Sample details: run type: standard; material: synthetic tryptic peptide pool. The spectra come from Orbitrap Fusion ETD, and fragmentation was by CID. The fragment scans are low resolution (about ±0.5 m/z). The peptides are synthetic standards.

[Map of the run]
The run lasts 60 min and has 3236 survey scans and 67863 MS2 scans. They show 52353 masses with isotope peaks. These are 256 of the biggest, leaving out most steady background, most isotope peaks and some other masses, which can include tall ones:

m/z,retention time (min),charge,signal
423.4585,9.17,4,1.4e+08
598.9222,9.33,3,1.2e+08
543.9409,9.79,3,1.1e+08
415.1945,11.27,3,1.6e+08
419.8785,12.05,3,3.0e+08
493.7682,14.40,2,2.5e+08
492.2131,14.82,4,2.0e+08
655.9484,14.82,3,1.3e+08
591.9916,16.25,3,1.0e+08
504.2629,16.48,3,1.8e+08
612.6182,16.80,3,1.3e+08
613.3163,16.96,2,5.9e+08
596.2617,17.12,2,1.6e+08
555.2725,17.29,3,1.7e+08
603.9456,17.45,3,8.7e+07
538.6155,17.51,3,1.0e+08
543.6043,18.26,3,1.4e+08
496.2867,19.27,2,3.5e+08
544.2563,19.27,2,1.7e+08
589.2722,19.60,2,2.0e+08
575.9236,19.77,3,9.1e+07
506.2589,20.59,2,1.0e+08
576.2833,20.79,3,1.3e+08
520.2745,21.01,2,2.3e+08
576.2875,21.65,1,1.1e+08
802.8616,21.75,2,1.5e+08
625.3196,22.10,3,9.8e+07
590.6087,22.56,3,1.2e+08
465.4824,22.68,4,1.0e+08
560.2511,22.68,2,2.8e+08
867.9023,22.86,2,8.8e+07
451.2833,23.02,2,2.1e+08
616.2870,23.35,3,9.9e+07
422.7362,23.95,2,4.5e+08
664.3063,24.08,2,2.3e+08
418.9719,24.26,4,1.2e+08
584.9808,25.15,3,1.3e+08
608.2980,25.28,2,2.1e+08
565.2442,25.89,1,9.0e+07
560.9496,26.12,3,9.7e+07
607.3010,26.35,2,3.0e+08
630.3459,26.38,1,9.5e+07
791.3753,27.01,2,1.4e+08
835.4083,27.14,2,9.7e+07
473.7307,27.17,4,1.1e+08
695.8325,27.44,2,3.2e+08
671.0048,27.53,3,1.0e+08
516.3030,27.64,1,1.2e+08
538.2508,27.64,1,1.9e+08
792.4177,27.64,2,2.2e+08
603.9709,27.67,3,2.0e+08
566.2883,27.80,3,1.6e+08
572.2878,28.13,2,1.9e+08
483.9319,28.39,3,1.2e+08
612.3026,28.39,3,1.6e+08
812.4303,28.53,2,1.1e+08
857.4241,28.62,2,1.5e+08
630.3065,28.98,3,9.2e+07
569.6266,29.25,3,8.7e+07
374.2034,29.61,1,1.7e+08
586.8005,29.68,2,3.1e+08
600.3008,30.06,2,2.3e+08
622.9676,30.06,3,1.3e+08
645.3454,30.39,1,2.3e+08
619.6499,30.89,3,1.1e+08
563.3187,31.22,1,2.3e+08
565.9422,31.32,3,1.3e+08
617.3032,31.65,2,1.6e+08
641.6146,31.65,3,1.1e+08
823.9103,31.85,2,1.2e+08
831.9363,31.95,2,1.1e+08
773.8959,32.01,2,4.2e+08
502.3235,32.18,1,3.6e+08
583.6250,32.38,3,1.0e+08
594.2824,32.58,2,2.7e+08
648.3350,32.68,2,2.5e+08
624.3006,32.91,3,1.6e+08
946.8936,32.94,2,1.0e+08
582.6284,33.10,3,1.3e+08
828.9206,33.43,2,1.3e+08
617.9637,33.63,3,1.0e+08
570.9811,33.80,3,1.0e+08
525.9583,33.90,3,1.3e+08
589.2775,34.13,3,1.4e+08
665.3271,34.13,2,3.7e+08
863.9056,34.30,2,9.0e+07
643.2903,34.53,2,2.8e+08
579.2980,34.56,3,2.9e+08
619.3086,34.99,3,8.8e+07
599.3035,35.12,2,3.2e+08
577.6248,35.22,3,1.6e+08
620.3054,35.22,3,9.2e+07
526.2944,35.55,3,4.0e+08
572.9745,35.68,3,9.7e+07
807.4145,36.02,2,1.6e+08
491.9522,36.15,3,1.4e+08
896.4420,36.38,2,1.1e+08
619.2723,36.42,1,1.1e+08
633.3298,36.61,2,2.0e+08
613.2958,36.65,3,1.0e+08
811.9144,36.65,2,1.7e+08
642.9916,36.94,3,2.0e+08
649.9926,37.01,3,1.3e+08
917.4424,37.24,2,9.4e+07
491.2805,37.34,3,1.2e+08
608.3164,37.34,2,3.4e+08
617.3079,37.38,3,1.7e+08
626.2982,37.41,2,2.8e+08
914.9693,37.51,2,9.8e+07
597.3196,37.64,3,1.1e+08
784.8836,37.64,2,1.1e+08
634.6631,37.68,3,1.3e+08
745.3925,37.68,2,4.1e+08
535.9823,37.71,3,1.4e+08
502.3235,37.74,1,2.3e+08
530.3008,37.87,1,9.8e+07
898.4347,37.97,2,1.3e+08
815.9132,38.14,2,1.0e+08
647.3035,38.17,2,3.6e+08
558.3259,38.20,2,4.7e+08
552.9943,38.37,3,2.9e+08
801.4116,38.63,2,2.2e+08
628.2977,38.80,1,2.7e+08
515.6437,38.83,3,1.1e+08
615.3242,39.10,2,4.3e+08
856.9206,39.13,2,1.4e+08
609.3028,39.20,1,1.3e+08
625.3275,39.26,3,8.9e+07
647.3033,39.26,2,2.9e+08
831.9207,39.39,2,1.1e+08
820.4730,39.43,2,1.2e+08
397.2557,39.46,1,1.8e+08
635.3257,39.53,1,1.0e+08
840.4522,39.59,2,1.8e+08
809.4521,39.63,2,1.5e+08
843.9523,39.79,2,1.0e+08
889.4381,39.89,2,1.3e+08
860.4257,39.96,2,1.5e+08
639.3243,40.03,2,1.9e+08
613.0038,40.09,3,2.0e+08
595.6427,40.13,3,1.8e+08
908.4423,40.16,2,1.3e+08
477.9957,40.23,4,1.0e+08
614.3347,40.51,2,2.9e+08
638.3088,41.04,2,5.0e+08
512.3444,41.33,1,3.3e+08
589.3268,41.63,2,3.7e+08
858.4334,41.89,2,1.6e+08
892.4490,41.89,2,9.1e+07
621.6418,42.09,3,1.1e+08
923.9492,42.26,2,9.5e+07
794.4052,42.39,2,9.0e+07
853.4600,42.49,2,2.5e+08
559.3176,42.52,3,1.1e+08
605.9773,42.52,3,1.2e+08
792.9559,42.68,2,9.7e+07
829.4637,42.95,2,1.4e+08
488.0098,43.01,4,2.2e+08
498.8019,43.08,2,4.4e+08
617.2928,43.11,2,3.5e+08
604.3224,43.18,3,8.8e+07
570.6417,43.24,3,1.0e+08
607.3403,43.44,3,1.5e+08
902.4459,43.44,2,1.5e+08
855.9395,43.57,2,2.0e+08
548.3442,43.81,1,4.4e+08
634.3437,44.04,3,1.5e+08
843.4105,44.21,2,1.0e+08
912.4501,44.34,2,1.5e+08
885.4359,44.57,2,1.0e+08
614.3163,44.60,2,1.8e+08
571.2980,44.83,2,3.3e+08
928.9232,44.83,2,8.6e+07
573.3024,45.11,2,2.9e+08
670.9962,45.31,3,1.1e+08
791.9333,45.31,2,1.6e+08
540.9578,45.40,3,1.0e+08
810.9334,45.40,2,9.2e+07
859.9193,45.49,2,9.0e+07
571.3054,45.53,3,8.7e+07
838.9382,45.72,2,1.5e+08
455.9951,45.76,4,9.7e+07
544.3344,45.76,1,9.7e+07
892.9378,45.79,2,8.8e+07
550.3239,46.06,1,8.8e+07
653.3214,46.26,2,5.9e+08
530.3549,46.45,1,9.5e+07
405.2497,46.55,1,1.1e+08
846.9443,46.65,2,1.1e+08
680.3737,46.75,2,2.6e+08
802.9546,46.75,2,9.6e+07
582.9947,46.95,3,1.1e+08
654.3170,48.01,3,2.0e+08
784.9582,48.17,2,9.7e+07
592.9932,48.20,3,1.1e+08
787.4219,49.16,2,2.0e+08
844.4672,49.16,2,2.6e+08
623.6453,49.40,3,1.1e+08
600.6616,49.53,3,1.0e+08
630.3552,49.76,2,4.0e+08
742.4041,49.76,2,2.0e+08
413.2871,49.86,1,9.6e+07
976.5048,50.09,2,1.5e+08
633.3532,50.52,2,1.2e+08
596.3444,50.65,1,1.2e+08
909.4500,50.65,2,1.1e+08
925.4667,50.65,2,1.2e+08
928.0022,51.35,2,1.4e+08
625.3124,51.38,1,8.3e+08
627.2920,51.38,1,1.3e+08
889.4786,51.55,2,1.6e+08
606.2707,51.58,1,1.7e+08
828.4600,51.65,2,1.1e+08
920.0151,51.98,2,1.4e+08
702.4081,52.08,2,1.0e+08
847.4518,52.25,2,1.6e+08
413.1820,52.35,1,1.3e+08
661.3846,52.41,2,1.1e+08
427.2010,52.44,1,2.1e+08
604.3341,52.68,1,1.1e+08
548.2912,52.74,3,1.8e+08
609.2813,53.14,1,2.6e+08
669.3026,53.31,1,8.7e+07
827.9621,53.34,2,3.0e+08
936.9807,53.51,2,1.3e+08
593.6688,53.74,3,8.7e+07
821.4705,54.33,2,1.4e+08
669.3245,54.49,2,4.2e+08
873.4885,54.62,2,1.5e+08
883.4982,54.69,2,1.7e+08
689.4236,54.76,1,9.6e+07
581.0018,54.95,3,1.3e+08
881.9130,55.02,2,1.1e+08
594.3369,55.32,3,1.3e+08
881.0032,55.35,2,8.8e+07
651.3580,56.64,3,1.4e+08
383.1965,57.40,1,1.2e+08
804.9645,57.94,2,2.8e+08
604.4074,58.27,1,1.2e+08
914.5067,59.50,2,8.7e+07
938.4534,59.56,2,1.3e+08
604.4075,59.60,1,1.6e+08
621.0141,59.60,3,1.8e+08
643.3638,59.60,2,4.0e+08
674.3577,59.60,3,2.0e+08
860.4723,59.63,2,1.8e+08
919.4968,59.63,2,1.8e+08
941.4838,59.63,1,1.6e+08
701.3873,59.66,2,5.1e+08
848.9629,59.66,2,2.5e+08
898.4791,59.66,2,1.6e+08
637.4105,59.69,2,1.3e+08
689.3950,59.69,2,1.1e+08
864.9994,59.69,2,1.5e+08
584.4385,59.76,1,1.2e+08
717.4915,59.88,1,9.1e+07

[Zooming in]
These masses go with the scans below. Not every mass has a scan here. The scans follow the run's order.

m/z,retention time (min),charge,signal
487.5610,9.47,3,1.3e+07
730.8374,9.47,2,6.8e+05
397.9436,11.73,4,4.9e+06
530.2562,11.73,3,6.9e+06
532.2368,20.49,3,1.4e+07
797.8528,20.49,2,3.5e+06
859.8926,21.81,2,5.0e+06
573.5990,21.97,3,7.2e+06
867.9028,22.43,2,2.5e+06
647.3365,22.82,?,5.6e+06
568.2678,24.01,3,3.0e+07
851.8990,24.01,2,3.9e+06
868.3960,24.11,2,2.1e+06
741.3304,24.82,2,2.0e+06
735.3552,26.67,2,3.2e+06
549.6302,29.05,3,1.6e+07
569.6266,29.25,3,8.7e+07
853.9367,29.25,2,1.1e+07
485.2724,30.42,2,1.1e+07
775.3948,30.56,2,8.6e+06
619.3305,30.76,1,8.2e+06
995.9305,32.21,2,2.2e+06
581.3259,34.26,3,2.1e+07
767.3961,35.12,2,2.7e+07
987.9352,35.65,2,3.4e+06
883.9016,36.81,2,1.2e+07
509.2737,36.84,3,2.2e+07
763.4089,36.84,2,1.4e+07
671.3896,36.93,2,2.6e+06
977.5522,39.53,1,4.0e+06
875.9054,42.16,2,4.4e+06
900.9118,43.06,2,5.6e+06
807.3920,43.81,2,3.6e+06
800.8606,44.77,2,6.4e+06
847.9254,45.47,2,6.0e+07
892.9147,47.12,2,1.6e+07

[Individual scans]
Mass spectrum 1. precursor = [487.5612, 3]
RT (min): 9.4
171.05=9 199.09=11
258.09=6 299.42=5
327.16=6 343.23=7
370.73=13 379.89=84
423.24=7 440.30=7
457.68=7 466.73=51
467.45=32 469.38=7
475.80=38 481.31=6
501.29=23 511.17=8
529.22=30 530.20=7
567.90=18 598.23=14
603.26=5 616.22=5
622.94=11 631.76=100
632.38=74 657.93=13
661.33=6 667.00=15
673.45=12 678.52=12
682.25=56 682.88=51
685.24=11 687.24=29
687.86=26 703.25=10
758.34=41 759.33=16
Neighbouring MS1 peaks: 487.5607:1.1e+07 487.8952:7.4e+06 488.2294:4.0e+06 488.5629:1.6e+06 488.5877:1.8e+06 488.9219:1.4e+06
Peak annotations: y4 at 501.29, y5 +C[+57.0215] at 661.33, y6 +P at 758.34, y6^2+ at 379.89, y7^2+ +S at 423.24, y8^2+ +S at 466.73, y10^2+ +SD at 567.90, y11^2+ +A at 603.26, y12^2+ +G at 631.76, y13^2+ +T at 682.25, b2 +PT at 199.09, b4 +GA at 327.16, b7 +SDS at 616.22, b8 +S at 703.25, b13^2+ at 657.93, y2-18 at 258.09, y8-18^2+ at 457.68, y12-18^2+ at 622.94, y13-18^2+ at 673.45, b6-18 at 511.17, b7-18 at 598.23, b8-18 at 685.24, b8-18^2+ at 343.23, a2 at 171.05, b6 or b11^2+ at 529.22, y6 isotope at 759.33
Possible sequences:
  PTGASDSSPC[+57.0215]PKEK (confidence 99%)

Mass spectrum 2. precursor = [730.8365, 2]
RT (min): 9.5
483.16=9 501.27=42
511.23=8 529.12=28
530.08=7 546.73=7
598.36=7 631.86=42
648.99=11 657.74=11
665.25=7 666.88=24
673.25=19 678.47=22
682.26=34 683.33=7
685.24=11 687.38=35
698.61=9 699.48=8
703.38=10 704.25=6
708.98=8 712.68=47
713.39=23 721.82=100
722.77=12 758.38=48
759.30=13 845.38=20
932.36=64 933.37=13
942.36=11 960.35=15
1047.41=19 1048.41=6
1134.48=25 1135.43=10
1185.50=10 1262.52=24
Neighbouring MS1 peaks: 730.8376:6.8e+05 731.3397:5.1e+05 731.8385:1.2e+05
Same neutral mass as scan 1, in a different charge state and at about the same time. Shared peaks include that scan's b8, b13^2+, y4, y6, y12^2+ and y13^2+.
Peak annotations: y4 at 501.27, y6 +PC[+57.0215] at 758.38, y7 +S at 845.38, y8 +S at 932.36, y9 +D at 1047.41, y10 +S at 1134.48, y12 +GA at 1262.52, y12^2+ at 631.86, y13^2+ +T at 682.26, b6 at 529.12, b8 +SS at 703.38, b10 +PC[+57.0215] at 960.35, b12 +PK at 1185.50, b13^2+ +E at 657.74, y4-18 at 483.16, y13-18^2+ at 673.25, b6-18 at 511.23, b7-18 at 598.36, b8-18 at 685.24, b10-18 at 942.36, precursor-18^2+ at 721.82, b6 isotope at 530.08, y6 isotope at 759.30, y8 isotope at 933.37, y9 isotope at 1048.41, y10 isotope at 1135.43
Possible sequences:
  PTGASDSSPC[+57.0215]PKEK (confidence 99%)

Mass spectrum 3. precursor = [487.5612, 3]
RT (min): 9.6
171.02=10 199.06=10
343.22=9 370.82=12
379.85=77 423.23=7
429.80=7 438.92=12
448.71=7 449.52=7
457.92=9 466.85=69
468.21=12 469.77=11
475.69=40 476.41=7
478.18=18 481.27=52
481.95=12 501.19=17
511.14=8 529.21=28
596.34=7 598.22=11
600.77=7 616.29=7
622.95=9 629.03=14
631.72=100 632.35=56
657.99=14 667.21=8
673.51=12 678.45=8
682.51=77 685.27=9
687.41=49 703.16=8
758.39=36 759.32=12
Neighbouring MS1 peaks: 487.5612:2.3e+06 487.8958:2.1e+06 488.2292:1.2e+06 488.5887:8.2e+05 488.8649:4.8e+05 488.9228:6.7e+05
Same precursor as scan 1 and at about the same time. Recurring here: that scan's b13^2+, y4, y6, y6^2+, y7^2+, y8^2+, y12^2+ and y13^2+.
Peak annotations: y4 at 501.19, y6 +PC[+57.0215] at 758.39, y6^2+ at 379.85, y7^2+ +S at 423.23, y8^2+ +S at 466.85, y12^2+ at 631.72, y13^2+ +T at 682.51, b2 +PT at 199.06, b7 at 616.29, b8 +S at 703.16, b13^2+ at 657.99, y8-18^2+ at 457.92, y12-18^2+ at 622.95, y13-18^2+ at 673.51, b6-18 at 511.14, b7-18 at 598.22, b8-18 at 685.27, b8-18^2+ at 343.22, a2 at 171.02, b6 or b11^2+ at 529.21, y6 isotope at 759.32
Possible sequences:
  PTGASDSSPC[+57.0215]PKEK (confidence 99%)

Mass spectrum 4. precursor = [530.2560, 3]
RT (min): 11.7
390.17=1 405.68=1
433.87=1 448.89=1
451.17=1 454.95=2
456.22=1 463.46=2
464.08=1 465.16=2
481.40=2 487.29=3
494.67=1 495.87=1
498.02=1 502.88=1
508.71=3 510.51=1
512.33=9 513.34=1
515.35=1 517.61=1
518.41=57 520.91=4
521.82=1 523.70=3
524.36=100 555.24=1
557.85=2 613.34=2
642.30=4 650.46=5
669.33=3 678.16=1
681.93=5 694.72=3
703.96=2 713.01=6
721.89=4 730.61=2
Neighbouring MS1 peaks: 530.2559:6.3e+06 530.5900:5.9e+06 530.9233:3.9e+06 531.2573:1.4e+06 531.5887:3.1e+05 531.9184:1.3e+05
Peak annotations: y6 at 642.30, y10^2+ at 557.85, y12^2+ +GK at 650.46, precursor-18^3+ at 524.36
Possible sequences:
  EC[+57.0215]GKTFSHSAHLSK (confidence 99%)

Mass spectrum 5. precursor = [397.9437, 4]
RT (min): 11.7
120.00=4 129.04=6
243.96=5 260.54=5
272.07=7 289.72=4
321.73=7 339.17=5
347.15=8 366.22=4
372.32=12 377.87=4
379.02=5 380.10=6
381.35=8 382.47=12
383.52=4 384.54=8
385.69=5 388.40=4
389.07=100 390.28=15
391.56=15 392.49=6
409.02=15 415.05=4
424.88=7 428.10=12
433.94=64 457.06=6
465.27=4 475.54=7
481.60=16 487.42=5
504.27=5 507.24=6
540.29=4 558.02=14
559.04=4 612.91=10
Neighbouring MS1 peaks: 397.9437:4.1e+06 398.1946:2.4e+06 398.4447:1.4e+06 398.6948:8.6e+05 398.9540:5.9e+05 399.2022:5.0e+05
Peak annotations: y8^2+ at 433.94, y10^2+ +TF at 558.02, y10^3+ at 372.32, y12-18^3+ at 428.10, b2-18 at 272.07, b3 or y3 at 347.15, y11-18^3+ or b11-18^3+ at 409.02, b11-18^2+ or y11-18^2+ at 612.91, imm. F at 120.00
Possible sequences:
  EC[+57.0215]GKTFSHSAHLSK (confidence 99%)

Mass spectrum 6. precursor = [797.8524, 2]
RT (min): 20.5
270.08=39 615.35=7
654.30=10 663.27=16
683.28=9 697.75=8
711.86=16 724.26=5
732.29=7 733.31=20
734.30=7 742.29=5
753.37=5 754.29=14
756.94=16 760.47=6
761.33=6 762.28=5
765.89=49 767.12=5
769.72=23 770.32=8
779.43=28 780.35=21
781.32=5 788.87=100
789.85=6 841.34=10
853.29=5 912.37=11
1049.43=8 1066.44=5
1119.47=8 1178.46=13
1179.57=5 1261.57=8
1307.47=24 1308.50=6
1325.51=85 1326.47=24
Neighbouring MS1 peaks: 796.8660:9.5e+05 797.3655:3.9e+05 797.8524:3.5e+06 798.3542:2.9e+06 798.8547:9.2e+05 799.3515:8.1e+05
Peak annotations: y3 +PPG at 270.08, y6 +HEM[+15.9949] at 683.28, y7 +A at 754.29, y8 +V at 853.29, y10 +HE at 1119.47, y12^2+ +FQ at 697.75, y13^2+ +A at 733.31, b6 at 742.29, b7 +V at 841.34, b8 +A at 912.37, b9 +H at 1049.43, b10 +E at 1178.46, b11 +M[+15.9949] at 1325.51, b11^2+ at 663.27, b12^2+ +P at 711.86, b13^2+ +P at 760.47, y11-18^2+ at 615.35, b6-18 at 724.26, b11-18 at 1307.47, b11-18^2+ at 654.30, precursor-18^2+ at 788.87, b10 isotope at 1179.57, b11 isotope at 1326.47
Possible sequences:
  EAFQHEVAHEM[+15.9949]PPG (confidence 99%)

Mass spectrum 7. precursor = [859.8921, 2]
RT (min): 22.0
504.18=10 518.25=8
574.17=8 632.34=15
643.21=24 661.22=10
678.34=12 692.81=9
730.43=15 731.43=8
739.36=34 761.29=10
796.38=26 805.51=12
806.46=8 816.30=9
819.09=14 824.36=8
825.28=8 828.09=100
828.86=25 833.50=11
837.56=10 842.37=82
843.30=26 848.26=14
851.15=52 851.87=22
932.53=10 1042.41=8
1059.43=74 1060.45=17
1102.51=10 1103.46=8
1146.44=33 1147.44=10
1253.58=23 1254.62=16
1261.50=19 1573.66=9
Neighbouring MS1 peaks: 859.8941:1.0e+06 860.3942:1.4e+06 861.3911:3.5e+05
Peak annotations: y5 at 518.25, y7 +LV at 730.43, y9 +SD at 932.53, y12 +PSH at 1253.58, y13^2+ +T at 678.34, b10 at 1102.51, b6-18 at 632.34, precursor-18^2+ at 851.15, y7 isotope at 731.43, b10 isotope at 1103.46, y12 isotope at 1254.62
Possible sequences:
  M[+15.9949]GC[+57.0215]TPSHSDLVNSVAK (confidence 90%)

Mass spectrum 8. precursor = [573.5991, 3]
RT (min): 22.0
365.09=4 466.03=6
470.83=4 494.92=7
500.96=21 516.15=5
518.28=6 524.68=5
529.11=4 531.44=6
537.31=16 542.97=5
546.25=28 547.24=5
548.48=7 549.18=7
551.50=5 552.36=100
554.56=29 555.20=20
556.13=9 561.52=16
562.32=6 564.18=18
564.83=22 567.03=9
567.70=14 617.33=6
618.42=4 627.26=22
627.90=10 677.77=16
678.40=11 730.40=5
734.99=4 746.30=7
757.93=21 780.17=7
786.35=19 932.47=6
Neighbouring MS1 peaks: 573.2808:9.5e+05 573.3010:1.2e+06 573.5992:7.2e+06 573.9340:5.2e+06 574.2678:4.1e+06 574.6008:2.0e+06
Same neutral mass as scan 7, in a different charge state and at about the same time. Recurring here: that scan's y5, y7 and y9.
Peak annotations: y5 at 518.28, y6 +V at 617.33, y7 +L at 730.40, y9 +SD at 932.47, y12^2+ +PSH at 627.26, y13^2+ +T at 677.77, y14^2+ +C[+57.0215] at 757.93, y15^2+ +G at 786.35, b3 +M[+15.9949]GC[+57.0215] at 365.09, b4 +T at 466.03, precursor-18^3+ at 567.70
Possible sequences:
  M[+15.9949]GC[+57.0215]TPSHSDLVNSVAK (confidence 99%)

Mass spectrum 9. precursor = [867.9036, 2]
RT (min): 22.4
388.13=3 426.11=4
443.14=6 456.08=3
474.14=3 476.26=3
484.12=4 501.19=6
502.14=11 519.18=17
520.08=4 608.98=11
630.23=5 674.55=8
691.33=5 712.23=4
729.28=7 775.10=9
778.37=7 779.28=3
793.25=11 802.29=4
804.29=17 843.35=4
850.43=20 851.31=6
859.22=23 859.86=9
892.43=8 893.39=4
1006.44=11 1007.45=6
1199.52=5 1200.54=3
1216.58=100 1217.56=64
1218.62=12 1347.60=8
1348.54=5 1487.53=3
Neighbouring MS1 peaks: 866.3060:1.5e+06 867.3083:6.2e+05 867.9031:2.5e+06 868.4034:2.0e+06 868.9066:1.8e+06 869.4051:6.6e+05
Peak annotations: y4 at 476.26, y6 +SQ at 691.33, y7 +S at 778.37, y8 +N at 892.43, y9 +N at 1006.44, y11 +PL at 1216.58, y11^2+ at 608.98, y12 +M at 1347.60, y12^2+ at 674.55, y14^2+ +SN at 775.10, b4 at 388.13, b5 +M at 519.18, b7 +PL at 729.28, b8 +N at 843.35, b14 at 1487.53, y11-17 at 1199.52, b5-18 at 501.19, b5-17 at 502.14, b7-17 at 712.23, precursor-17^2+ at 859.86, b5 isotope at 520.08, y7 isotope at 779.28, y8 isotope at 893.39, y9 isotope at 1007.45, y11-17 isotope at 1200.54, y11 isotope at 1217.56, y12 isotope at 1348.54
Possible sequences:
  ADSNMPLNNSSQEVTK (confidence 99%)

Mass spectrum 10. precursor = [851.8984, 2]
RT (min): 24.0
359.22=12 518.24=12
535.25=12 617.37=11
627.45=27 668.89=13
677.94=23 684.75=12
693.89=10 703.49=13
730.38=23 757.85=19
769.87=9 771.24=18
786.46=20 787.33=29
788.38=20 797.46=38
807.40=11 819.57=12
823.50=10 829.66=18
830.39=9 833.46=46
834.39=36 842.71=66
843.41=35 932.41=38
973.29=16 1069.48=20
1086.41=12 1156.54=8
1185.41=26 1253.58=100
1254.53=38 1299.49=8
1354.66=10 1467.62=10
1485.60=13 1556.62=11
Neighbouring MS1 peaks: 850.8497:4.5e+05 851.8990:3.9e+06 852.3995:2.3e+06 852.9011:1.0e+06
Against scan 7, the neutral mass is about 15.99 Da lighter. Shared peaks include that scan's y5, y7, y9, y12 and y13^2+. Moved by the same mass: scan 7's b10 to 1086.41.
Peak annotations: y5 at 518.24, y6 +V at 617.37, y7 +L at 730.38, y9 +SD at 932.41, y10 +H at 1069.48, y10^2+ at 535.25, y11 +S at 1156.54, y12 +P at 1253.58, y12^2+ at 627.45, y13 +T at 1354.66, y13^2+ at 677.94, y14^2+ +C[+57.0215] at 757.85, y15^2+ +G at 786.46, b7 at 771.24, b9 +SD at 973.29, b10 +L at 1086.41, b11 +V at 1185.41, b12 +N at 1299.49, b13^2+ +S at 693.89, b14 +V at 1485.60, b15 +A at 1556.62, y13-18^2+ at 668.89, b14-18 at 1467.62, precursor-18^2+ at 842.71, y12 isotope at 1254.53
Possible sequences:
  MGC[+57.0215]TPSHSDLVNSVAK (confidence 99%)

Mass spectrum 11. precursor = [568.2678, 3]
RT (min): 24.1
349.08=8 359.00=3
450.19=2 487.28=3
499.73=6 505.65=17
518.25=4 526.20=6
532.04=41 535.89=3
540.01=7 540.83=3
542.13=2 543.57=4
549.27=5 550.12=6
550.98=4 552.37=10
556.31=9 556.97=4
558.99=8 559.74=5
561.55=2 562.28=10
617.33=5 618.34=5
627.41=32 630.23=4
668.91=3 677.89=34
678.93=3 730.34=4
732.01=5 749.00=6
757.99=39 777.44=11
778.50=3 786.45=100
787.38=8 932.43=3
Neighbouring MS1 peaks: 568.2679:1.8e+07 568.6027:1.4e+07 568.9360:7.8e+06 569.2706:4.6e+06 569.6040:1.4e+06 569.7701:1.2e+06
Same neutral mass as scan 10, at another charge and at about the same time. Shared peaks include that scan's y5, y6, y7, y9, y12^2+, y13^2+, y14^2+ and y15^2+.
Peak annotations: y5 at 518.25, y6 +V at 617.33, y7 +L at 730.34, y9 +SD at 932.43, y12^2+ +PSH at 627.41, y13^2+ +T at 677.89, y14^2+ +C[+57.0215] at 757.99, y14^3+ at 505.65, y15^2+ +G at 786.45, b3 +MGC[+57.0215] at 349.08, b4 +T at 450.19, b9^2+ at 487.28, y15-18^2+ at 777.44, precursor-18^3+ at 562.28
Possible sequences:
  MGC[+57.0215]TPSHSDLVNSVAK (confidence 99%)

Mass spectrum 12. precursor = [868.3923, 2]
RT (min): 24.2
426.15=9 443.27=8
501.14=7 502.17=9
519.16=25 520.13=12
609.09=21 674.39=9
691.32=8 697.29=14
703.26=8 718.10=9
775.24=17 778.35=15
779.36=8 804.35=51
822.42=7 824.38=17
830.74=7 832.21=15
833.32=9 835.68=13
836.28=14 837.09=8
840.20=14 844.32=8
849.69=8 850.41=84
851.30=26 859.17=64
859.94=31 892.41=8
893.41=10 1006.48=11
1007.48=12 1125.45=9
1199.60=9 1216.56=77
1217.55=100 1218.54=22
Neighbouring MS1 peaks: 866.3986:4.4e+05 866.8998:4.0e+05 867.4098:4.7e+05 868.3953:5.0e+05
Compared with scan 9, the neutral mass is about 0.98 Da heavier. Shared peaks include that scan's b5, y6, y7, y8 and y14^2+.
Peak annotations: y6 at 691.32, y7 +S at 778.35, y8 +N at 892.41, y9 +N[+0.9840] at 1007.48, y11 +PL at 1217.55, y14^2+ +SNM at 775.24, b5 at 519.16, b8 +PLN[+0.9840] at 844.32, y6-17 at 674.39, y11-18 at 1199.60, b5-18 at 501.14, b5-17 at 502.17, precursor-18^2+ at 859.17, y7 isotope at 779.36, y11 isotope at 1218.54
Possible sequences:
  ADSNMPLN[+0.9840]NSSQEVTK (confidence 60%)
  ADSN[+0.9840]MPLNNSSQEVTK (confidence 25%)
  ADSNMPLNN[+0.9840]SSQEVTK (confidence 10%)
Positional isomers that this scan does not fully resolve.

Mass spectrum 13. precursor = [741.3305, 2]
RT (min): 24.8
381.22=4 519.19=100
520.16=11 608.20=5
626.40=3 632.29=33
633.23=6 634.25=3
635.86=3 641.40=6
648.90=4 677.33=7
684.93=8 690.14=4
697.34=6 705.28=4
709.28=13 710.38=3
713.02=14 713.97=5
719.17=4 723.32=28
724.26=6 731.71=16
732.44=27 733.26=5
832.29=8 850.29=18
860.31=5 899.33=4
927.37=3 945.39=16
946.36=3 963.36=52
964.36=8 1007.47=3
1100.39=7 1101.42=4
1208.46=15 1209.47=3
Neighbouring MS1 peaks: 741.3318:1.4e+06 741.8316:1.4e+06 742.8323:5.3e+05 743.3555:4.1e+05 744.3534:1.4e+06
Peak annotations: y4 at 519.19, y5 +L at 632.29, y7 +EV at 860.31, y8 +M[+15.9949] at 1007.47, y11 +GGS at 1208.46, y12^2+ +C[+57.0215] at 684.93, b8 at 850.29, b9 +L at 963.36, b8-18 at 832.29, b9-18 at 945.39, a7 at 723.32, precursor-18^2+ at 732.44, y4 isotope at 520.16, y5 isotope at 633.23, b9 isotope at 964.36, y11 isotope at 1209.47
Possible sequences:
  LC[+57.0215]GGSM[+15.9949]EVLPC[+57.0215]SR (confidence 99%)

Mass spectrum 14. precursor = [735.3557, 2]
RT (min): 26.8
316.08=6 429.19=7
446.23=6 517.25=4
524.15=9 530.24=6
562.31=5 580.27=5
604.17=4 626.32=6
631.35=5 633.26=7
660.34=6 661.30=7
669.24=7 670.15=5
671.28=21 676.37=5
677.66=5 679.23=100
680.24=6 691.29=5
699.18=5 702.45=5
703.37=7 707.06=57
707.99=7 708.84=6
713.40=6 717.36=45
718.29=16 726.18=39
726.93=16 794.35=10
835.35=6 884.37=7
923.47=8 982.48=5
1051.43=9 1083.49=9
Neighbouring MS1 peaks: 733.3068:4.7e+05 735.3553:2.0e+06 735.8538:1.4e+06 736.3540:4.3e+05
Peak annotations: y4 at 446.23, y5 +A at 517.25, y6 +N at 631.35, y7 +Y at 794.35, y8 +E at 923.47, y9 +Q at 1051.43, y11^2+ +AE at 626.32, b6 at 676.37, y4-17 at 429.19, b5-17 at 530.24, precursor-18^2+ at 726.18
Possible sequences:
  FAAEQEYNATVAR (confidence 99%)

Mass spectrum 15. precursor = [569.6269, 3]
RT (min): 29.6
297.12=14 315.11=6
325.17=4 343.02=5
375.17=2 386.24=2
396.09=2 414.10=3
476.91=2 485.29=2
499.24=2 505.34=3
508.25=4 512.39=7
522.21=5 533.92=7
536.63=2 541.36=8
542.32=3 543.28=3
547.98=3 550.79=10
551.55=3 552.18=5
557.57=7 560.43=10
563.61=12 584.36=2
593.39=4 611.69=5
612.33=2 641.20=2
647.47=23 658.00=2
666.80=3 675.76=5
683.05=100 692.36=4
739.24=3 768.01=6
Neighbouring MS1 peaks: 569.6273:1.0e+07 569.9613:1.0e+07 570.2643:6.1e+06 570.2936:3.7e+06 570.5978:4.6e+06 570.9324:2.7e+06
Peak annotations: y3 +SIR at 375.17, y4 +M[+15.9949] at 522.21, y6 +GI at 692.36, y12^2+ at 647.47, y13^2+ +A at 683.05, y15^2+ +GI at 768.01, y16^3+ +D at 550.79, b4 at 343.02, b5 +A at 414.10, b6 +A at 485.29, b7 +R at 641.20, b11^2+ at 508.25, b14^2+ +GIM[+15.9949] at 666.80, precursor-18^3+ at 563.61
Possible sequences:
  GDGIAARGPGYGIM[+15.9949]SIR (confidence 99%)

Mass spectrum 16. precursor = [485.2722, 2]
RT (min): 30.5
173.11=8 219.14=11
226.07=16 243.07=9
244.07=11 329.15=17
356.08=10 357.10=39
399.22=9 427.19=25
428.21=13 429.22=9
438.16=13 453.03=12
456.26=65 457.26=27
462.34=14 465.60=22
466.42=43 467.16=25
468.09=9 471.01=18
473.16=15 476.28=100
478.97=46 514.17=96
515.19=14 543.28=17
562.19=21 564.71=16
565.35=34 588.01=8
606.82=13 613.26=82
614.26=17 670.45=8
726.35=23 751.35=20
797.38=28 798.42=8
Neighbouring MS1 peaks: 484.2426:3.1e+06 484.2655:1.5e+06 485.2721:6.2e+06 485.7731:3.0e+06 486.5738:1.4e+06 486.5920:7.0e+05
Peak annotations: y2 +SL at 219.14, y3 +H at 356.08, y4 +A at 427.19, y5 +S at 514.17, y6 +V at 613.26, y7 +L at 726.35, y8 +A at 797.38, y8^2+ at 399.22, b2 +AT at 173.11, b3 +A at 244.07, b4 +L at 357.10, b5 +V at 456.26, b6 +S at 543.28, b8 +AH at 751.35, b3-18 at 226.07, b5-18 at 438.16, a4 at 329.15, precursor-18^2+ at 476.28, b5 isotope at 457.26, y5 isotope at 515.19, y8 isotope at 798.42
Possible sequences:
  ATALVSAHSL (confidence 99%)

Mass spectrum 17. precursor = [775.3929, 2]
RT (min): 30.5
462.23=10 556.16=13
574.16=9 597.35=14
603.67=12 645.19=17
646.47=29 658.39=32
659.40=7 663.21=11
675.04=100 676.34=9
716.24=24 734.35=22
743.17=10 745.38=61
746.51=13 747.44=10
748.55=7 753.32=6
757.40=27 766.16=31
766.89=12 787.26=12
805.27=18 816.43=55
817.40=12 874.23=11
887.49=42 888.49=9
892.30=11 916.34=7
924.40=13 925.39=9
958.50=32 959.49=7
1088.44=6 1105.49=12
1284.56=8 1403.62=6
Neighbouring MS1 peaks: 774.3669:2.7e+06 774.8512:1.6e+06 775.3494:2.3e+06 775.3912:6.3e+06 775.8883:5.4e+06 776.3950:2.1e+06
Peak annotations: y4 at 462.23, y6 +PV at 658.39, y7 +S at 745.38, y8 +A at 816.43, y9 +A at 887.49, y10 +A at 958.50, y11 +M[+15.9949] at 1105.49, b6 at 663.21, b7 +A at 734.35, b8 +A at 805.27, b9 +S at 892.30, b11 +PV at 1088.44, b5-18 at 574.16, b6-18 at 645.19, b7-18 at 716.24, b8-18 at 787.26, b9-18 at 874.23, b13-18 at 1284.56, precursor-18^2+ at 766.16, y6 isotope at 659.40, y7 isotope at 746.51, y8 isotope at 817.40, y9 isotope at 888.49, y10 isotope at 959.49
Possible sequences:
  EDVTM[+15.9949]AAASPVTLTK (confidence 99%)

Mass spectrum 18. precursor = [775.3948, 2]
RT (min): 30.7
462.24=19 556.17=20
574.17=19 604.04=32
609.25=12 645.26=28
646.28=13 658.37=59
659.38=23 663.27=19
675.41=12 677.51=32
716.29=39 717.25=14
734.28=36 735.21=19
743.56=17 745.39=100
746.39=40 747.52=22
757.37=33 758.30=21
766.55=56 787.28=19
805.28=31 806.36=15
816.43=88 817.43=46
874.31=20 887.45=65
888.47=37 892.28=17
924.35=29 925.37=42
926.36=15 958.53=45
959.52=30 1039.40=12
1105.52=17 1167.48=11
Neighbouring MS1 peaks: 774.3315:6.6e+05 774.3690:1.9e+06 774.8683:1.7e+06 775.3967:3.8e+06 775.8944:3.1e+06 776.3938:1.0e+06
Same precursor as scan 17 and at about the same time. Recurring here: scan 17's b9, y4, y6, y7, y8, y9, y10 and y11.
Peak annotations: y4 at 462.24, y6 +PV at 658.37, y7 +S at 745.39, y8 +A at 816.43, y9 +A at 887.45, y10 +A at 958.53, y11 +M[+15.9949] at 1105.52, y12^2+ +T at 604.04, b6 at 663.27, b7 +A at 734.28, b8 +A at 805.28, b9 +S at 892.28, b5-18 at 574.17, b6-18 at 645.26, b7-18 at 716.29, b8-18 at 787.28, b9-18 at 874.31, precursor-18^2+ at 766.55, b6-18 isotope at 646.28, y6 isotope at 659.38, b7-18 isotope at 717.25, b7 isotope at 735.21, y7 isotope at 746.39, b8 isotope at 806.36, y8 isotope at 817.43, y9 isotope at 888.47, y10 isotope at 959.52
Possible sequences:
  EDVTM[+15.9949]AAASPVTLTK (confidence 99%)

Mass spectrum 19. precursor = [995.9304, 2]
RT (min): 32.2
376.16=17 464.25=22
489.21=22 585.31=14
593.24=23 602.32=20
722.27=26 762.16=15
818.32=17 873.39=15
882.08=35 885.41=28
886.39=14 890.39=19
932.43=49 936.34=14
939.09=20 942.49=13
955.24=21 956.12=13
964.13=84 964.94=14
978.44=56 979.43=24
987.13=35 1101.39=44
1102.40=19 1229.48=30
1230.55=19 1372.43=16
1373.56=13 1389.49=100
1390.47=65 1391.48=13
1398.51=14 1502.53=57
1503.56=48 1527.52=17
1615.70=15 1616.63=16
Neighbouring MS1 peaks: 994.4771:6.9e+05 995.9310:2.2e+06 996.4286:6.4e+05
Peak annotations: y4 at 464.25, y5 +E at 593.24, y6 +E at 722.27, y7 +Y at 885.41, y9 +TD at 1101.39, y10 +Q at 1229.48, y11 +C[+57.0215] at 1389.49, y12 +L at 1502.53, y13 +I at 1615.70, y14^2+ +M[+15.9949] at 882.08, y15^2+ +N at 939.09, b3 +NNM[+15.9949] at 376.16, b4 +I at 489.21, b5 +L at 602.32, b6 +C[+57.0215] at 762.16, b7 +Q at 890.39, b11 at 1398.51, b12 +E at 1527.52, y11-17 at 1372.43, b5-17 at 585.31, b7-17 at 873.39, precursor-18^2+ at 987.13, y7 isotope at 886.39, y9 isotope at 1102.40, y10 isotope at 1230.55, y11-17 isotope at 1373.56, y11 isotope at 1390.47, y12 isotope at 1503.56, y13 isotope at 1616.63
Possible sequences:
  NNM[+15.9949]ILC[+57.0215]QTDYEEGLM[+15.9949]K (confidence 99%)

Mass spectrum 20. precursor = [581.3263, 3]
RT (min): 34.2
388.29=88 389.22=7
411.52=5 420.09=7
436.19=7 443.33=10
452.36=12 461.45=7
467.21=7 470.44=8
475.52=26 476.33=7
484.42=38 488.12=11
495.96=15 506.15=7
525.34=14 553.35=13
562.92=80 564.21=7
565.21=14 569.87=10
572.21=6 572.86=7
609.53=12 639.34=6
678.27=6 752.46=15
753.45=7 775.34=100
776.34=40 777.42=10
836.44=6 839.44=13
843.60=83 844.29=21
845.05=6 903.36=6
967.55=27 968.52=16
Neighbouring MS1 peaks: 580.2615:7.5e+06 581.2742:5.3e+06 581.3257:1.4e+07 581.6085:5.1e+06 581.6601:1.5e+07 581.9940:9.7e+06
Peak annotations: y3 +NM[+15.9949]R at 436.19, y4 +E at 565.21, y5 +L at 678.27, y6 +P at 775.34, y6^2+ at 388.29, y7 +Q at 903.36, y7^2+ at 452.36, y8^2+ +S at 495.96, y10^2+ +NI at 609.53, b5 at 525.34, b6 +N at 639.34, b7 +I at 752.46, b8 +S at 839.44, b9 +Q at 967.55, b9^2+ at 484.42, y7-18^2+ at 443.33, b7 isotope at 753.45, y6 isotope at 776.34, b9 isotope at 968.52
Possible sequences:
  VAKLLNISQPLENM[+15.9949]R (confidence 99%)

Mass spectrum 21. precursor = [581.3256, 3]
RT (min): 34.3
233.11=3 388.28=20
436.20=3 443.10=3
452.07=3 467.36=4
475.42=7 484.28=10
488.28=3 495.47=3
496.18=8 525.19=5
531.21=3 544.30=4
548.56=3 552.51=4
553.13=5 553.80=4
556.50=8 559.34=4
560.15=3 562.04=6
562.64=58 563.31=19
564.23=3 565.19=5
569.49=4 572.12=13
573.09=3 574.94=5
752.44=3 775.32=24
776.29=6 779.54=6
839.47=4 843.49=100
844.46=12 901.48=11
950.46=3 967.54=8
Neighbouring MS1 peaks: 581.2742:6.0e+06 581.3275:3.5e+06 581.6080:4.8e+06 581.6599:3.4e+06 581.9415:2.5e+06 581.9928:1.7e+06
Same precursor as scan 20 and at about the same time. Shared peaks include scan 20's b8, b9, b9^2+, y3, y4, y6, y6^2+ and y8^2+.
Peak annotations: y3 +NM[+15.9949]R at 436.20, y4 +E at 565.19, y6 +PL at 775.32, y6^2+ at 388.28, y8^2+ +SQ at 496.18, b7 at 752.44, b8 +S at 839.47, b9 +Q at 967.54, b9^2+ at 484.28, y6 isotope at 776.29
Possible sequences:
  VAKLLNISQPLENM[+15.9949]R (confidence 99%)

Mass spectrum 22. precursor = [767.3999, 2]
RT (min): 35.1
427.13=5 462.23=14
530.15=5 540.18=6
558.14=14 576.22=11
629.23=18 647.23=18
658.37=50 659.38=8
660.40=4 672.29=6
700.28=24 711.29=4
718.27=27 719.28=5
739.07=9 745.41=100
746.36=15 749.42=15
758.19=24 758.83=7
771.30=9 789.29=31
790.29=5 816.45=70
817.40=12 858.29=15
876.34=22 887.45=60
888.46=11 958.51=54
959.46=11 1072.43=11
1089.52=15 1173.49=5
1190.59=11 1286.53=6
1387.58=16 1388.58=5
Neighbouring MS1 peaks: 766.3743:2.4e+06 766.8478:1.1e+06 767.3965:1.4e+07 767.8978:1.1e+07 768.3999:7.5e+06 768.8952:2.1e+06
Relative to scan 17, this peptide measures about 15.99 Da lighter. Shared peaks include scan 17's y4, y6, y7, y8, y9 and y10. Shifted by that mass: that scan's b6 to 647.23, b7 to 718.27, b8 to 789.29, b9 to 876.34, b11 to 1072.43.
Peak annotations: y4 at 462.23, y6 +PV at 658.37, y7 +S at 745.41, y8 +A at 816.45, y9 +A at 887.45, y10 +A at 958.51, y11 +M at 1089.52, y12 +T at 1190.59, b5 at 576.22, b6 +A at 647.23, b7 +A at 718.27, b8 +A at 789.29, b9 +S at 876.34, b11 +PV at 1072.43, b12 +T at 1173.49, b13 +L at 1286.53, b14 +T at 1387.58, b4-18 at 427.13, b5-18 at 558.14, b6-18 at 629.23, b7-18 at 700.28, b8-18 at 771.30, b9-18 at 858.29, precursor-18^2+ at 758.19, y6 isotope at 659.38, b7 isotope at 719.28, y7 isotope at 746.36, b8 isotope at 790.29, y8 isotope at 817.40, y9 isotope at 888.46, y10 isotope at 959.46, b14 isotope at 1388.58
Possible sequences:
  EDVTMAAASPVTLTK (confidence 90%)

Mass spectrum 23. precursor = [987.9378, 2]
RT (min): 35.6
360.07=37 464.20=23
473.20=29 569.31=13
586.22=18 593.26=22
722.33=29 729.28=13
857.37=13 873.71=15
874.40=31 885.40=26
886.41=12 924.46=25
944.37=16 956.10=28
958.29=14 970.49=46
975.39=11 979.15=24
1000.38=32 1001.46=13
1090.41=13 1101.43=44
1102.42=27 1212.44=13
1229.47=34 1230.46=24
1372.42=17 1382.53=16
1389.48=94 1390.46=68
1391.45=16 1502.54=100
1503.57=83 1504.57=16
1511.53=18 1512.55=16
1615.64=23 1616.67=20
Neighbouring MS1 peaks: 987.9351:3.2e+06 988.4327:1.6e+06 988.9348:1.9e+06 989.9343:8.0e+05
Compared with scan 19, this peptide measures about 15.99 Da lighter. Shared peaks include that scan's y5, y6, y7, y9, y10, y11, y12 and y13. Moved by the same mass: scan 19's b3 to 360.07, b4 to 473.20, b5 to 586.22, b7 to 874.40, b11 to 1382.53.
Peak annotations: y4 at 464.20, y5 +E at 593.26, y6 +E at 722.33, y7 +Y at 885.40, y8 +D at 1000.38, y9 +T at 1101.43, y10 +Q at 1229.47, y11 +C[+57.0215] at 1389.48, y12 +L at 1502.54, y13 +I at 1615.64, y14^2+ +M at 873.71, b3 +NNM at 360.07, b4 +I at 473.20, b5 +L at 586.22, b7 +C[+57.0215]Q at 874.40, b8 +T at 975.39, b9 +D at 1090.41, b11 +YE at 1382.53, b12 +E at 1511.53, y10-17 at 1212.44, y11-17 at 1372.42, b5-17 at 569.31, b6-17 at 729.28, b7-17 at 857.37, b8-17 at 958.29, precursor-18^2+ at 979.15, y7 isotope at 886.41, y8 isotope at 1001.46, y9 isotope at 1102.42, y10 isotope at 1230.46, y11 isotope at 1390.46, y12 isotope at 1503.57, b12 isotope at 1512.55, y13 isotope at 1616.67
Possible sequences:
  NNMILC[+57.0215]QTDYEEGLM[+15.9949]K (confidence 99%)

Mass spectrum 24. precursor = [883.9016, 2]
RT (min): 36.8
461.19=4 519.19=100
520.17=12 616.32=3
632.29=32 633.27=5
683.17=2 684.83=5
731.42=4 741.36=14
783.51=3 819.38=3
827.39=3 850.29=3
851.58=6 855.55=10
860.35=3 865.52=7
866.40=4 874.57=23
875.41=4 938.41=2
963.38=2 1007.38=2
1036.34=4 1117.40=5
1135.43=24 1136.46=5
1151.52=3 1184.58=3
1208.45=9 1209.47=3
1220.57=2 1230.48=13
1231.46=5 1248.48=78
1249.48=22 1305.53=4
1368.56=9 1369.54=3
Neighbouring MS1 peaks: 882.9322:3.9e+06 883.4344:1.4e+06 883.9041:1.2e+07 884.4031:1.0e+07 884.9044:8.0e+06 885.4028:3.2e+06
Against scan 13, this peptide measures about 285.14 Da heavier. Shared peaks include scan 13's y4, y5, y7, y8, y11 and y12^2+. Moved by the same mass: that scan's b8 to 1135.43 (b10 here), b9 to 1248.48 (b11 here).
Peak annotations: y4 at 519.19, y5 +L at 632.29, y6 +V at 731.42, y7 +E at 860.35, y8 +M[+15.9949] at 1007.38, y10 +GS at 1151.52, y11 +G at 1208.45, y12 +C[+57.0215] at 1368.56, y12^2+ at 684.83, y13^2+ +L at 741.36, b5 at 616.32, b9 at 1036.34, b10 +V at 1135.43, b11 +L at 1248.48, b10-18 at 1117.40, b11-18 at 1230.48, a11 at 1220.57, precursor-18^2+ at 874.57, y4 isotope at 520.17, y5 isotope at 633.27, b10 isotope at 1136.46, y11 isotope at 1209.47, b11-18 isotope at 1231.46, b11 isotope at 1249.48, y12 isotope at 1369.54
Possible sequences:
  VWLC[+57.0215]GGSM[+15.9949]EVLPC[+57.0215]SR (confidence 99%)

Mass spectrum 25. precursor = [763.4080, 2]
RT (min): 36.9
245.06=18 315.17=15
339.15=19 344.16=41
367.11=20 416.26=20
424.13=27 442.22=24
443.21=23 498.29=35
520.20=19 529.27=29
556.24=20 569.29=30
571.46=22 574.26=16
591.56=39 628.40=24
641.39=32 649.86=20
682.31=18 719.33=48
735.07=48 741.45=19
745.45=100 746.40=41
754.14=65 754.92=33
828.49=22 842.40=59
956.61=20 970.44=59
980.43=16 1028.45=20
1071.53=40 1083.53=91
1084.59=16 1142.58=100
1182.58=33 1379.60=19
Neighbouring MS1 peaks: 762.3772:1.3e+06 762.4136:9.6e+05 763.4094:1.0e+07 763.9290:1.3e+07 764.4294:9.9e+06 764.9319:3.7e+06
Peak annotations: y4 at 498.29, y5 +A at 569.29, y6 +I at 682.31, y7 +C[+57.0215] at 842.40, y8 +Q at 970.44, y9 +L at 1083.53, y10 +V at 1182.58, y11^2+ +V at 641.39, b2 +DE at 245.06, b3 +V at 344.16, b5 +VL at 556.24, b9 at 1028.45, b12 +TIH at 1379.60, precursor-18^2+ at 754.14, y9 isotope at 1084.59
Possible sequences:
  DEVVLQC[+57.0215]IATIHK (confidence 99%)

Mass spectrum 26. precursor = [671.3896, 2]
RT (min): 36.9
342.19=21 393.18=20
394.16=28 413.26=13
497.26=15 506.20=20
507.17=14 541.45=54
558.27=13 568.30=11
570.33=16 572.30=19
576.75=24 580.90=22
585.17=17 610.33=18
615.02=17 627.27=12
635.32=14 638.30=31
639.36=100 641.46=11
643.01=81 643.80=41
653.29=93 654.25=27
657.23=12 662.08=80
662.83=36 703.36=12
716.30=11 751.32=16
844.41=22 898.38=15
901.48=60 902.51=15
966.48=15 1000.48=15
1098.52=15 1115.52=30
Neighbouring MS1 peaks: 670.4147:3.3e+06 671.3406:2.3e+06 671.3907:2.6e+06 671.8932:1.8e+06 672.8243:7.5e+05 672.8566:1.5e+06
Peak annotations: y7 at 716.30, y8^2+ +A at 394.16, y9 +G at 844.41, y10 +G at 901.48, y11 +V at 1000.48, y12 +D at 1115.52, y12^2+ at 558.27, y13^2+ +L at 615.02, b3 +LLD at 342.19, b10 at 966.48, y6-18 at 570.33, y12-17 at 1098.52, a4 at 413.26, precursor-18^2+ at 662.08, y10 isotope at 902.51
Possible sequences:
  LLDVGGAQVLATGK (confidence 99%)

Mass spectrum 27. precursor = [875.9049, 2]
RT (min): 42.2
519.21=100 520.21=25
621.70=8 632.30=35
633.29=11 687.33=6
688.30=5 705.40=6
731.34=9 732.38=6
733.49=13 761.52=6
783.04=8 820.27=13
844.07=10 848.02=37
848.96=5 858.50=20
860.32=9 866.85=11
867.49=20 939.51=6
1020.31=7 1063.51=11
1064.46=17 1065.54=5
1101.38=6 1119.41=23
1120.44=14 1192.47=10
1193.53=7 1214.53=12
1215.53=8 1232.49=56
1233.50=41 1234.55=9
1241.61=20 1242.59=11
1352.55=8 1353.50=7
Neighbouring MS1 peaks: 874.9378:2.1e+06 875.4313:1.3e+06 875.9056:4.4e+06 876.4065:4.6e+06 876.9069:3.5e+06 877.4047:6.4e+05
Against scan 24, the neutral mass is about 15.99 Da lighter. Recurring here: scan 24's y4, y5, y6 and y7. Shifted by that mass: scan 24's b9 to 1020.31, b10 to 1119.41, b11 to 1232.49, y11 to 1192.47, y12 to 1352.55.
Peak annotations: y4 at 519.21, y5 +L at 632.30, y6 +V at 731.34, y7 +E at 860.32, y11 at 1192.47, y12 +C[+57.0215] at 1352.55, y13^2+ +L at 733.49, b9 at 1020.31, b10 +V at 1119.41, b11 +L at 1232.49, b10-18 at 1101.38, b11-18 at 1214.53, precursor-18^2+ at 866.85, y4 isotope at 520.21, y5 isotope at 633.29, b10 isotope at 1120.44, y11 isotope at 1193.53, b11 isotope at 1233.50, y12 isotope at 1353.50
Possible sequences:
  VWLC[+57.0215]GGSMEVLPC[+57.0215]SR (confidence 99%)

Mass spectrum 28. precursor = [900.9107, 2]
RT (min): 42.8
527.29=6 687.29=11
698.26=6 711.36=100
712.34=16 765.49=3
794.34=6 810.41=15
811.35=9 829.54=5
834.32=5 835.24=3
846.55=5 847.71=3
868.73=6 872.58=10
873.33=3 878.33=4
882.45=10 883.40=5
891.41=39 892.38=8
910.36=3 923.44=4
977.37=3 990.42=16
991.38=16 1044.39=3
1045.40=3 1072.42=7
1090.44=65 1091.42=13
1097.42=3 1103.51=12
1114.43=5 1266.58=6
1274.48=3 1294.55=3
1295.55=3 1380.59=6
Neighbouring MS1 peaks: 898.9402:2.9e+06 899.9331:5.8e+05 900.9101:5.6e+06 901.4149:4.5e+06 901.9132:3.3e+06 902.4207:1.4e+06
Peak annotations: y5 at 527.29, y6 +C[+57.0215] at 687.29, y7 +F at 834.32, y8 +G at 891.41, y9 +V at 990.42, y10 +L at 1103.51, y11 +Y at 1266.58, y12 +N at 1380.59, b5 at 698.26, b6 +L at 811.35, b7 +V at 910.36, b9 +GF at 1114.43, b10 +C[+57.0215] at 1274.48, y8-18 at 873.33, b6-17 at 794.34, b9-17 at 1097.42, a7 at 882.45, y7 isotope at 835.24
Possible sequences:
  M[+15.9949]C[+57.0215]LNYLVGFC[+57.0215]PEGPK (confidence 99%)

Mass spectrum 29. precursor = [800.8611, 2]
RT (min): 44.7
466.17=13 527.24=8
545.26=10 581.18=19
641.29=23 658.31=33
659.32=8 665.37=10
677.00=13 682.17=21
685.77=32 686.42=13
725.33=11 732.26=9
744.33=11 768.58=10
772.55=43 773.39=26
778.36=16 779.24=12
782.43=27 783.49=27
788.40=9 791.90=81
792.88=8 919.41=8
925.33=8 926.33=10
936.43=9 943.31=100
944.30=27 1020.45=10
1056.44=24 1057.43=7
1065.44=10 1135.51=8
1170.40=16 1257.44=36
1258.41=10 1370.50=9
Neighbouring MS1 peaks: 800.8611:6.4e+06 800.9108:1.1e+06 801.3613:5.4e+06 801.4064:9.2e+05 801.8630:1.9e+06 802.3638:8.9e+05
Peak annotations: y3 +YHM[+15.9949] at 466.17, y4 +D at 581.18, y5 +T at 682.17, y7 +FN at 943.31, y8 +I at 1056.44, y9 +N at 1170.40, y10 +S at 1257.44, y11 +I at 1370.50, y11^2+ at 685.77, b5 at 545.26, b6 +I at 658.31, b8 +FN at 919.41, b9 +T at 1020.45, b10 +D at 1135.51, y7-18 at 925.33, y7-17 at 926.33, b5-18 at 527.24, b6-17 at 641.29, b7-17 at 788.40, precursor-18^2+ at 791.90, b6 isotope at 659.32, y7 isotope at 944.30, y8 isotope at 1057.43, y10 isotope at 1258.41
Possible sequences:
  MVISNIFNTDYHM[+15.9949] (confidence 99%)

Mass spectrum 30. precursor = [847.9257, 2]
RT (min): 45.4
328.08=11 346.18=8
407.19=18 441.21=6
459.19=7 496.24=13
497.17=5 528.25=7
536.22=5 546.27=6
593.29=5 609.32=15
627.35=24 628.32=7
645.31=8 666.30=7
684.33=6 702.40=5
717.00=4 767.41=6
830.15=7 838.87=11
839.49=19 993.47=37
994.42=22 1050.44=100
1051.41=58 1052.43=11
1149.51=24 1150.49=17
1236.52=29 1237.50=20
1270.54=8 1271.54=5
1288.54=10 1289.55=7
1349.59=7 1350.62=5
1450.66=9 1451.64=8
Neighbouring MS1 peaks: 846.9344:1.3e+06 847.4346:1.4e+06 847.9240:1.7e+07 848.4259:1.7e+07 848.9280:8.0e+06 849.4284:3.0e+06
Peak annotations: y3 +PYK at 407.19, y4 +W at 593.29, y6 +SS at 767.41, y8 +PE at 993.47, y9 +G at 1050.44, y10 +V at 1149.51, y11 +S at 1236.52, y12 +L at 1349.59, y13 +T at 1450.66, b3 +PFT at 346.18, b4 +L at 459.19, b5 +S at 546.27, b6 +V at 645.31, b7 +G at 702.40, b12 at 1288.54, y12-18^2+ at 666.30, y13-18^2+ at 717.00, b3-18 at 328.08, b4-18 at 441.21, b5-18 at 528.25, b6-18 at 627.35, b7-18 at 684.33, b12-18 at 1270.54, precursor-18^2+ at 838.87, y8 isotope at 994.42, y9 isotope at 1051.41, y10 isotope at 1150.49, y11 isotope at 1237.50, b12-18 isotope at 1271.54, b12 isotope at 1289.55, y12 isotope at 1350.62, y13 isotope at 1451.64
Possible sequences:
  PFTLSVGPESSWPYK (confidence 99%)

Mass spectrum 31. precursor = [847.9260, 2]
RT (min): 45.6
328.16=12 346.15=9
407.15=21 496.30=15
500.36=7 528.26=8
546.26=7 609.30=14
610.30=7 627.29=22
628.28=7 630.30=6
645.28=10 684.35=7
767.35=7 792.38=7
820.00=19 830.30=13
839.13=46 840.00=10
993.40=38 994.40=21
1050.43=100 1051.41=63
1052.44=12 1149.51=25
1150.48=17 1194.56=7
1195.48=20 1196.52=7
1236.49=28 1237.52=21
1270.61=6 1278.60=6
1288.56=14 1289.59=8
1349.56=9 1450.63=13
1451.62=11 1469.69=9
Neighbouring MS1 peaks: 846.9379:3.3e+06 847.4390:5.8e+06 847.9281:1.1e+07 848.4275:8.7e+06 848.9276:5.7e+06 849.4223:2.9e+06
Same precursor as scan 30 and at about the same time. Recurring here: scan 30's y3, y6, y8, y9, y10, y11, y12 and y13.
Peak annotations: y3 +PYK at 407.15, y6 +SSW at 767.35, y8 +PE at 993.40, y9 +G at 1050.43, y10 +V at 1149.51, y11 +S at 1236.49, y12 +L at 1349.56, y13 +T at 1450.63, b3 +PFT at 346.15, b5 +LS at 546.26, b6 +V at 645.28, b12 at 1288.56, b3-18 at 328.16, b5-18 at 528.26, b6-18 at 627.29, b7-18 at 684.35, b12-18 at 1270.61, precursor-18^2+ at 839.13, y8 isotope at 994.40, y9 isotope at 1051.41, y10 isotope at 1150.48, y11 isotope at 1237.52, b12 isotope at 1289.59, y13 isotope at 1451.62
Possible sequences:
  PFTLSVGPESSWPYK (confidence 99%)

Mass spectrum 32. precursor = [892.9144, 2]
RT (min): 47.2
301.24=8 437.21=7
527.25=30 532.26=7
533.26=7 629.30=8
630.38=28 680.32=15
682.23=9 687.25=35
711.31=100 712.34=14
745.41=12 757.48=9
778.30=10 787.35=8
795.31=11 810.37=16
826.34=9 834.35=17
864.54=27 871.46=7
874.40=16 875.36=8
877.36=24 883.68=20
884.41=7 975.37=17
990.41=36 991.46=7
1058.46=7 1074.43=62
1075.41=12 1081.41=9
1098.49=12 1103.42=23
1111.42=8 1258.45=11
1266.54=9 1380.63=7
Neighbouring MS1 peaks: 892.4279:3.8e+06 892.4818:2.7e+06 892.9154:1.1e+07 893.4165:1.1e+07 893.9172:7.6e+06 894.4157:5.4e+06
Against scan 28, this peptide measures about 15.99 Da lighter. The peaks in common include that scan's y5, y6, y7, y9, y10, y11 and y12. Shifted by that mass: that scan's b5 to 682.23, b6 to 795.31, b9 to 1098.49, b10 to 1258.45.
Peak annotations: y3 +GPK at 301.24, y5 +PE at 527.25, y6 +C[+57.0215] at 687.25, y7 +F at 834.35, y9 +VG at 990.41, y10 +L at 1103.42, y11 +Y at 1266.54, y12 +N at 1380.63, b5 at 682.23, b6 +L at 795.31, b9 +VGF at 1098.49, b10 +C[+57.0215] at 1258.45, y8-17 at 874.40, y8-18^2+ at 437.21, b6-17 at 778.30, b7-17 at 877.36, b9-17 at 1081.41, precursor-18^2+ at 883.68, y8-17 isotope at 875.36, y9 isotope at 991.46
Possible sequences:
  MC[+57.0215]LNYLVGFC[+57.0215]PEGPK (confidence 99%)

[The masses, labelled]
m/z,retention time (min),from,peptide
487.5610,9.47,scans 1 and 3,PTGASDSSPC[+57.0215]PKEK
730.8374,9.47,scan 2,PTGASDSSPC[+57.0215]PKEK
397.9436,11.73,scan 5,EC[+57.0215]GKTFSHSAHLSK
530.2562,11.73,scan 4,EC[+57.0215]GKTFSHSAHLSK
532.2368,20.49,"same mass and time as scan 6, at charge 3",EAFQHEVAHEM[+15.9949]PPG
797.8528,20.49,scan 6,EAFQHEVAHEM[+15.9949]PPG
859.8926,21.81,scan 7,M[+15.9949]GC[+57.0215]TPSHSDLVNSVAK
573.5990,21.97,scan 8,M[+15.9949]GC[+57.0215]TPSHSDLVNSVAK
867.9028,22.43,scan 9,ADSNMPLNNSSQEVTK
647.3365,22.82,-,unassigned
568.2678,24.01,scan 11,MGC[+57.0215]TPSHSDLVNSVAK
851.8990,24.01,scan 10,MGC[+57.0215]TPSHSDLVNSVAK
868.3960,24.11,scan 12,ADSNMPLN[+0.9840]NSSQEVTK (site uncertain)
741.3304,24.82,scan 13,LC[+57.0215]GGSM[+15.9949]EVLPC[+57.0215]SR
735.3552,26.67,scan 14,FAAEQEYNATVAR
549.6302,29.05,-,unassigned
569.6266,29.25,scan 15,GDGIAARGPGYGIM[+15.9949]SIR
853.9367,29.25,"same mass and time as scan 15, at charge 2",GDGIAARGPGYGIM[+15.9949]SIR
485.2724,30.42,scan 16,ATALVSAHSL
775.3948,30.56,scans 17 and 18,EDVTM[+15.9949]AAASPVTLTK
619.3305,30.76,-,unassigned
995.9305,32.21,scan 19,NNM[+15.9949]ILC[+57.0215]QTDYEEGLM[+15.9949]K
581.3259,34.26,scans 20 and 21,VAKLLNISQPLENM[+15.9949]R
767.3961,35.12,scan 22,EDVTMAAASPVTLTK
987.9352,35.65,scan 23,NNMILC[+57.0215]QTDYEEGLM[+15.9949]K
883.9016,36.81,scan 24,VWLC[+57.0215]GGSM[+15.9949]EVLPC[+57.0215]SR
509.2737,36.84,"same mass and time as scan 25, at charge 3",DEVVLQC[+57.0215]IATIHK
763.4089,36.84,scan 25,DEVVLQC[+57.0215]IATIHK
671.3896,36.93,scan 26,LLDVGGAQVLATGK
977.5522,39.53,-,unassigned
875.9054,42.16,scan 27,VWLC[+57.0215]GGSMEVLPC[+57.0215]SR
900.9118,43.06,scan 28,M[+15.9949]C[+57.0215]LNYLVGFC[+57.0215]PEGPK
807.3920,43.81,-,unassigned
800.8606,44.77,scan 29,MVISNIFNTDYHM[+15.9949]
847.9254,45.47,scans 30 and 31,PFTLSVGPESSWPYK
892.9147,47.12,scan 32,MC[+57.0215]LNYLVGFC[+57.0215]PEGPK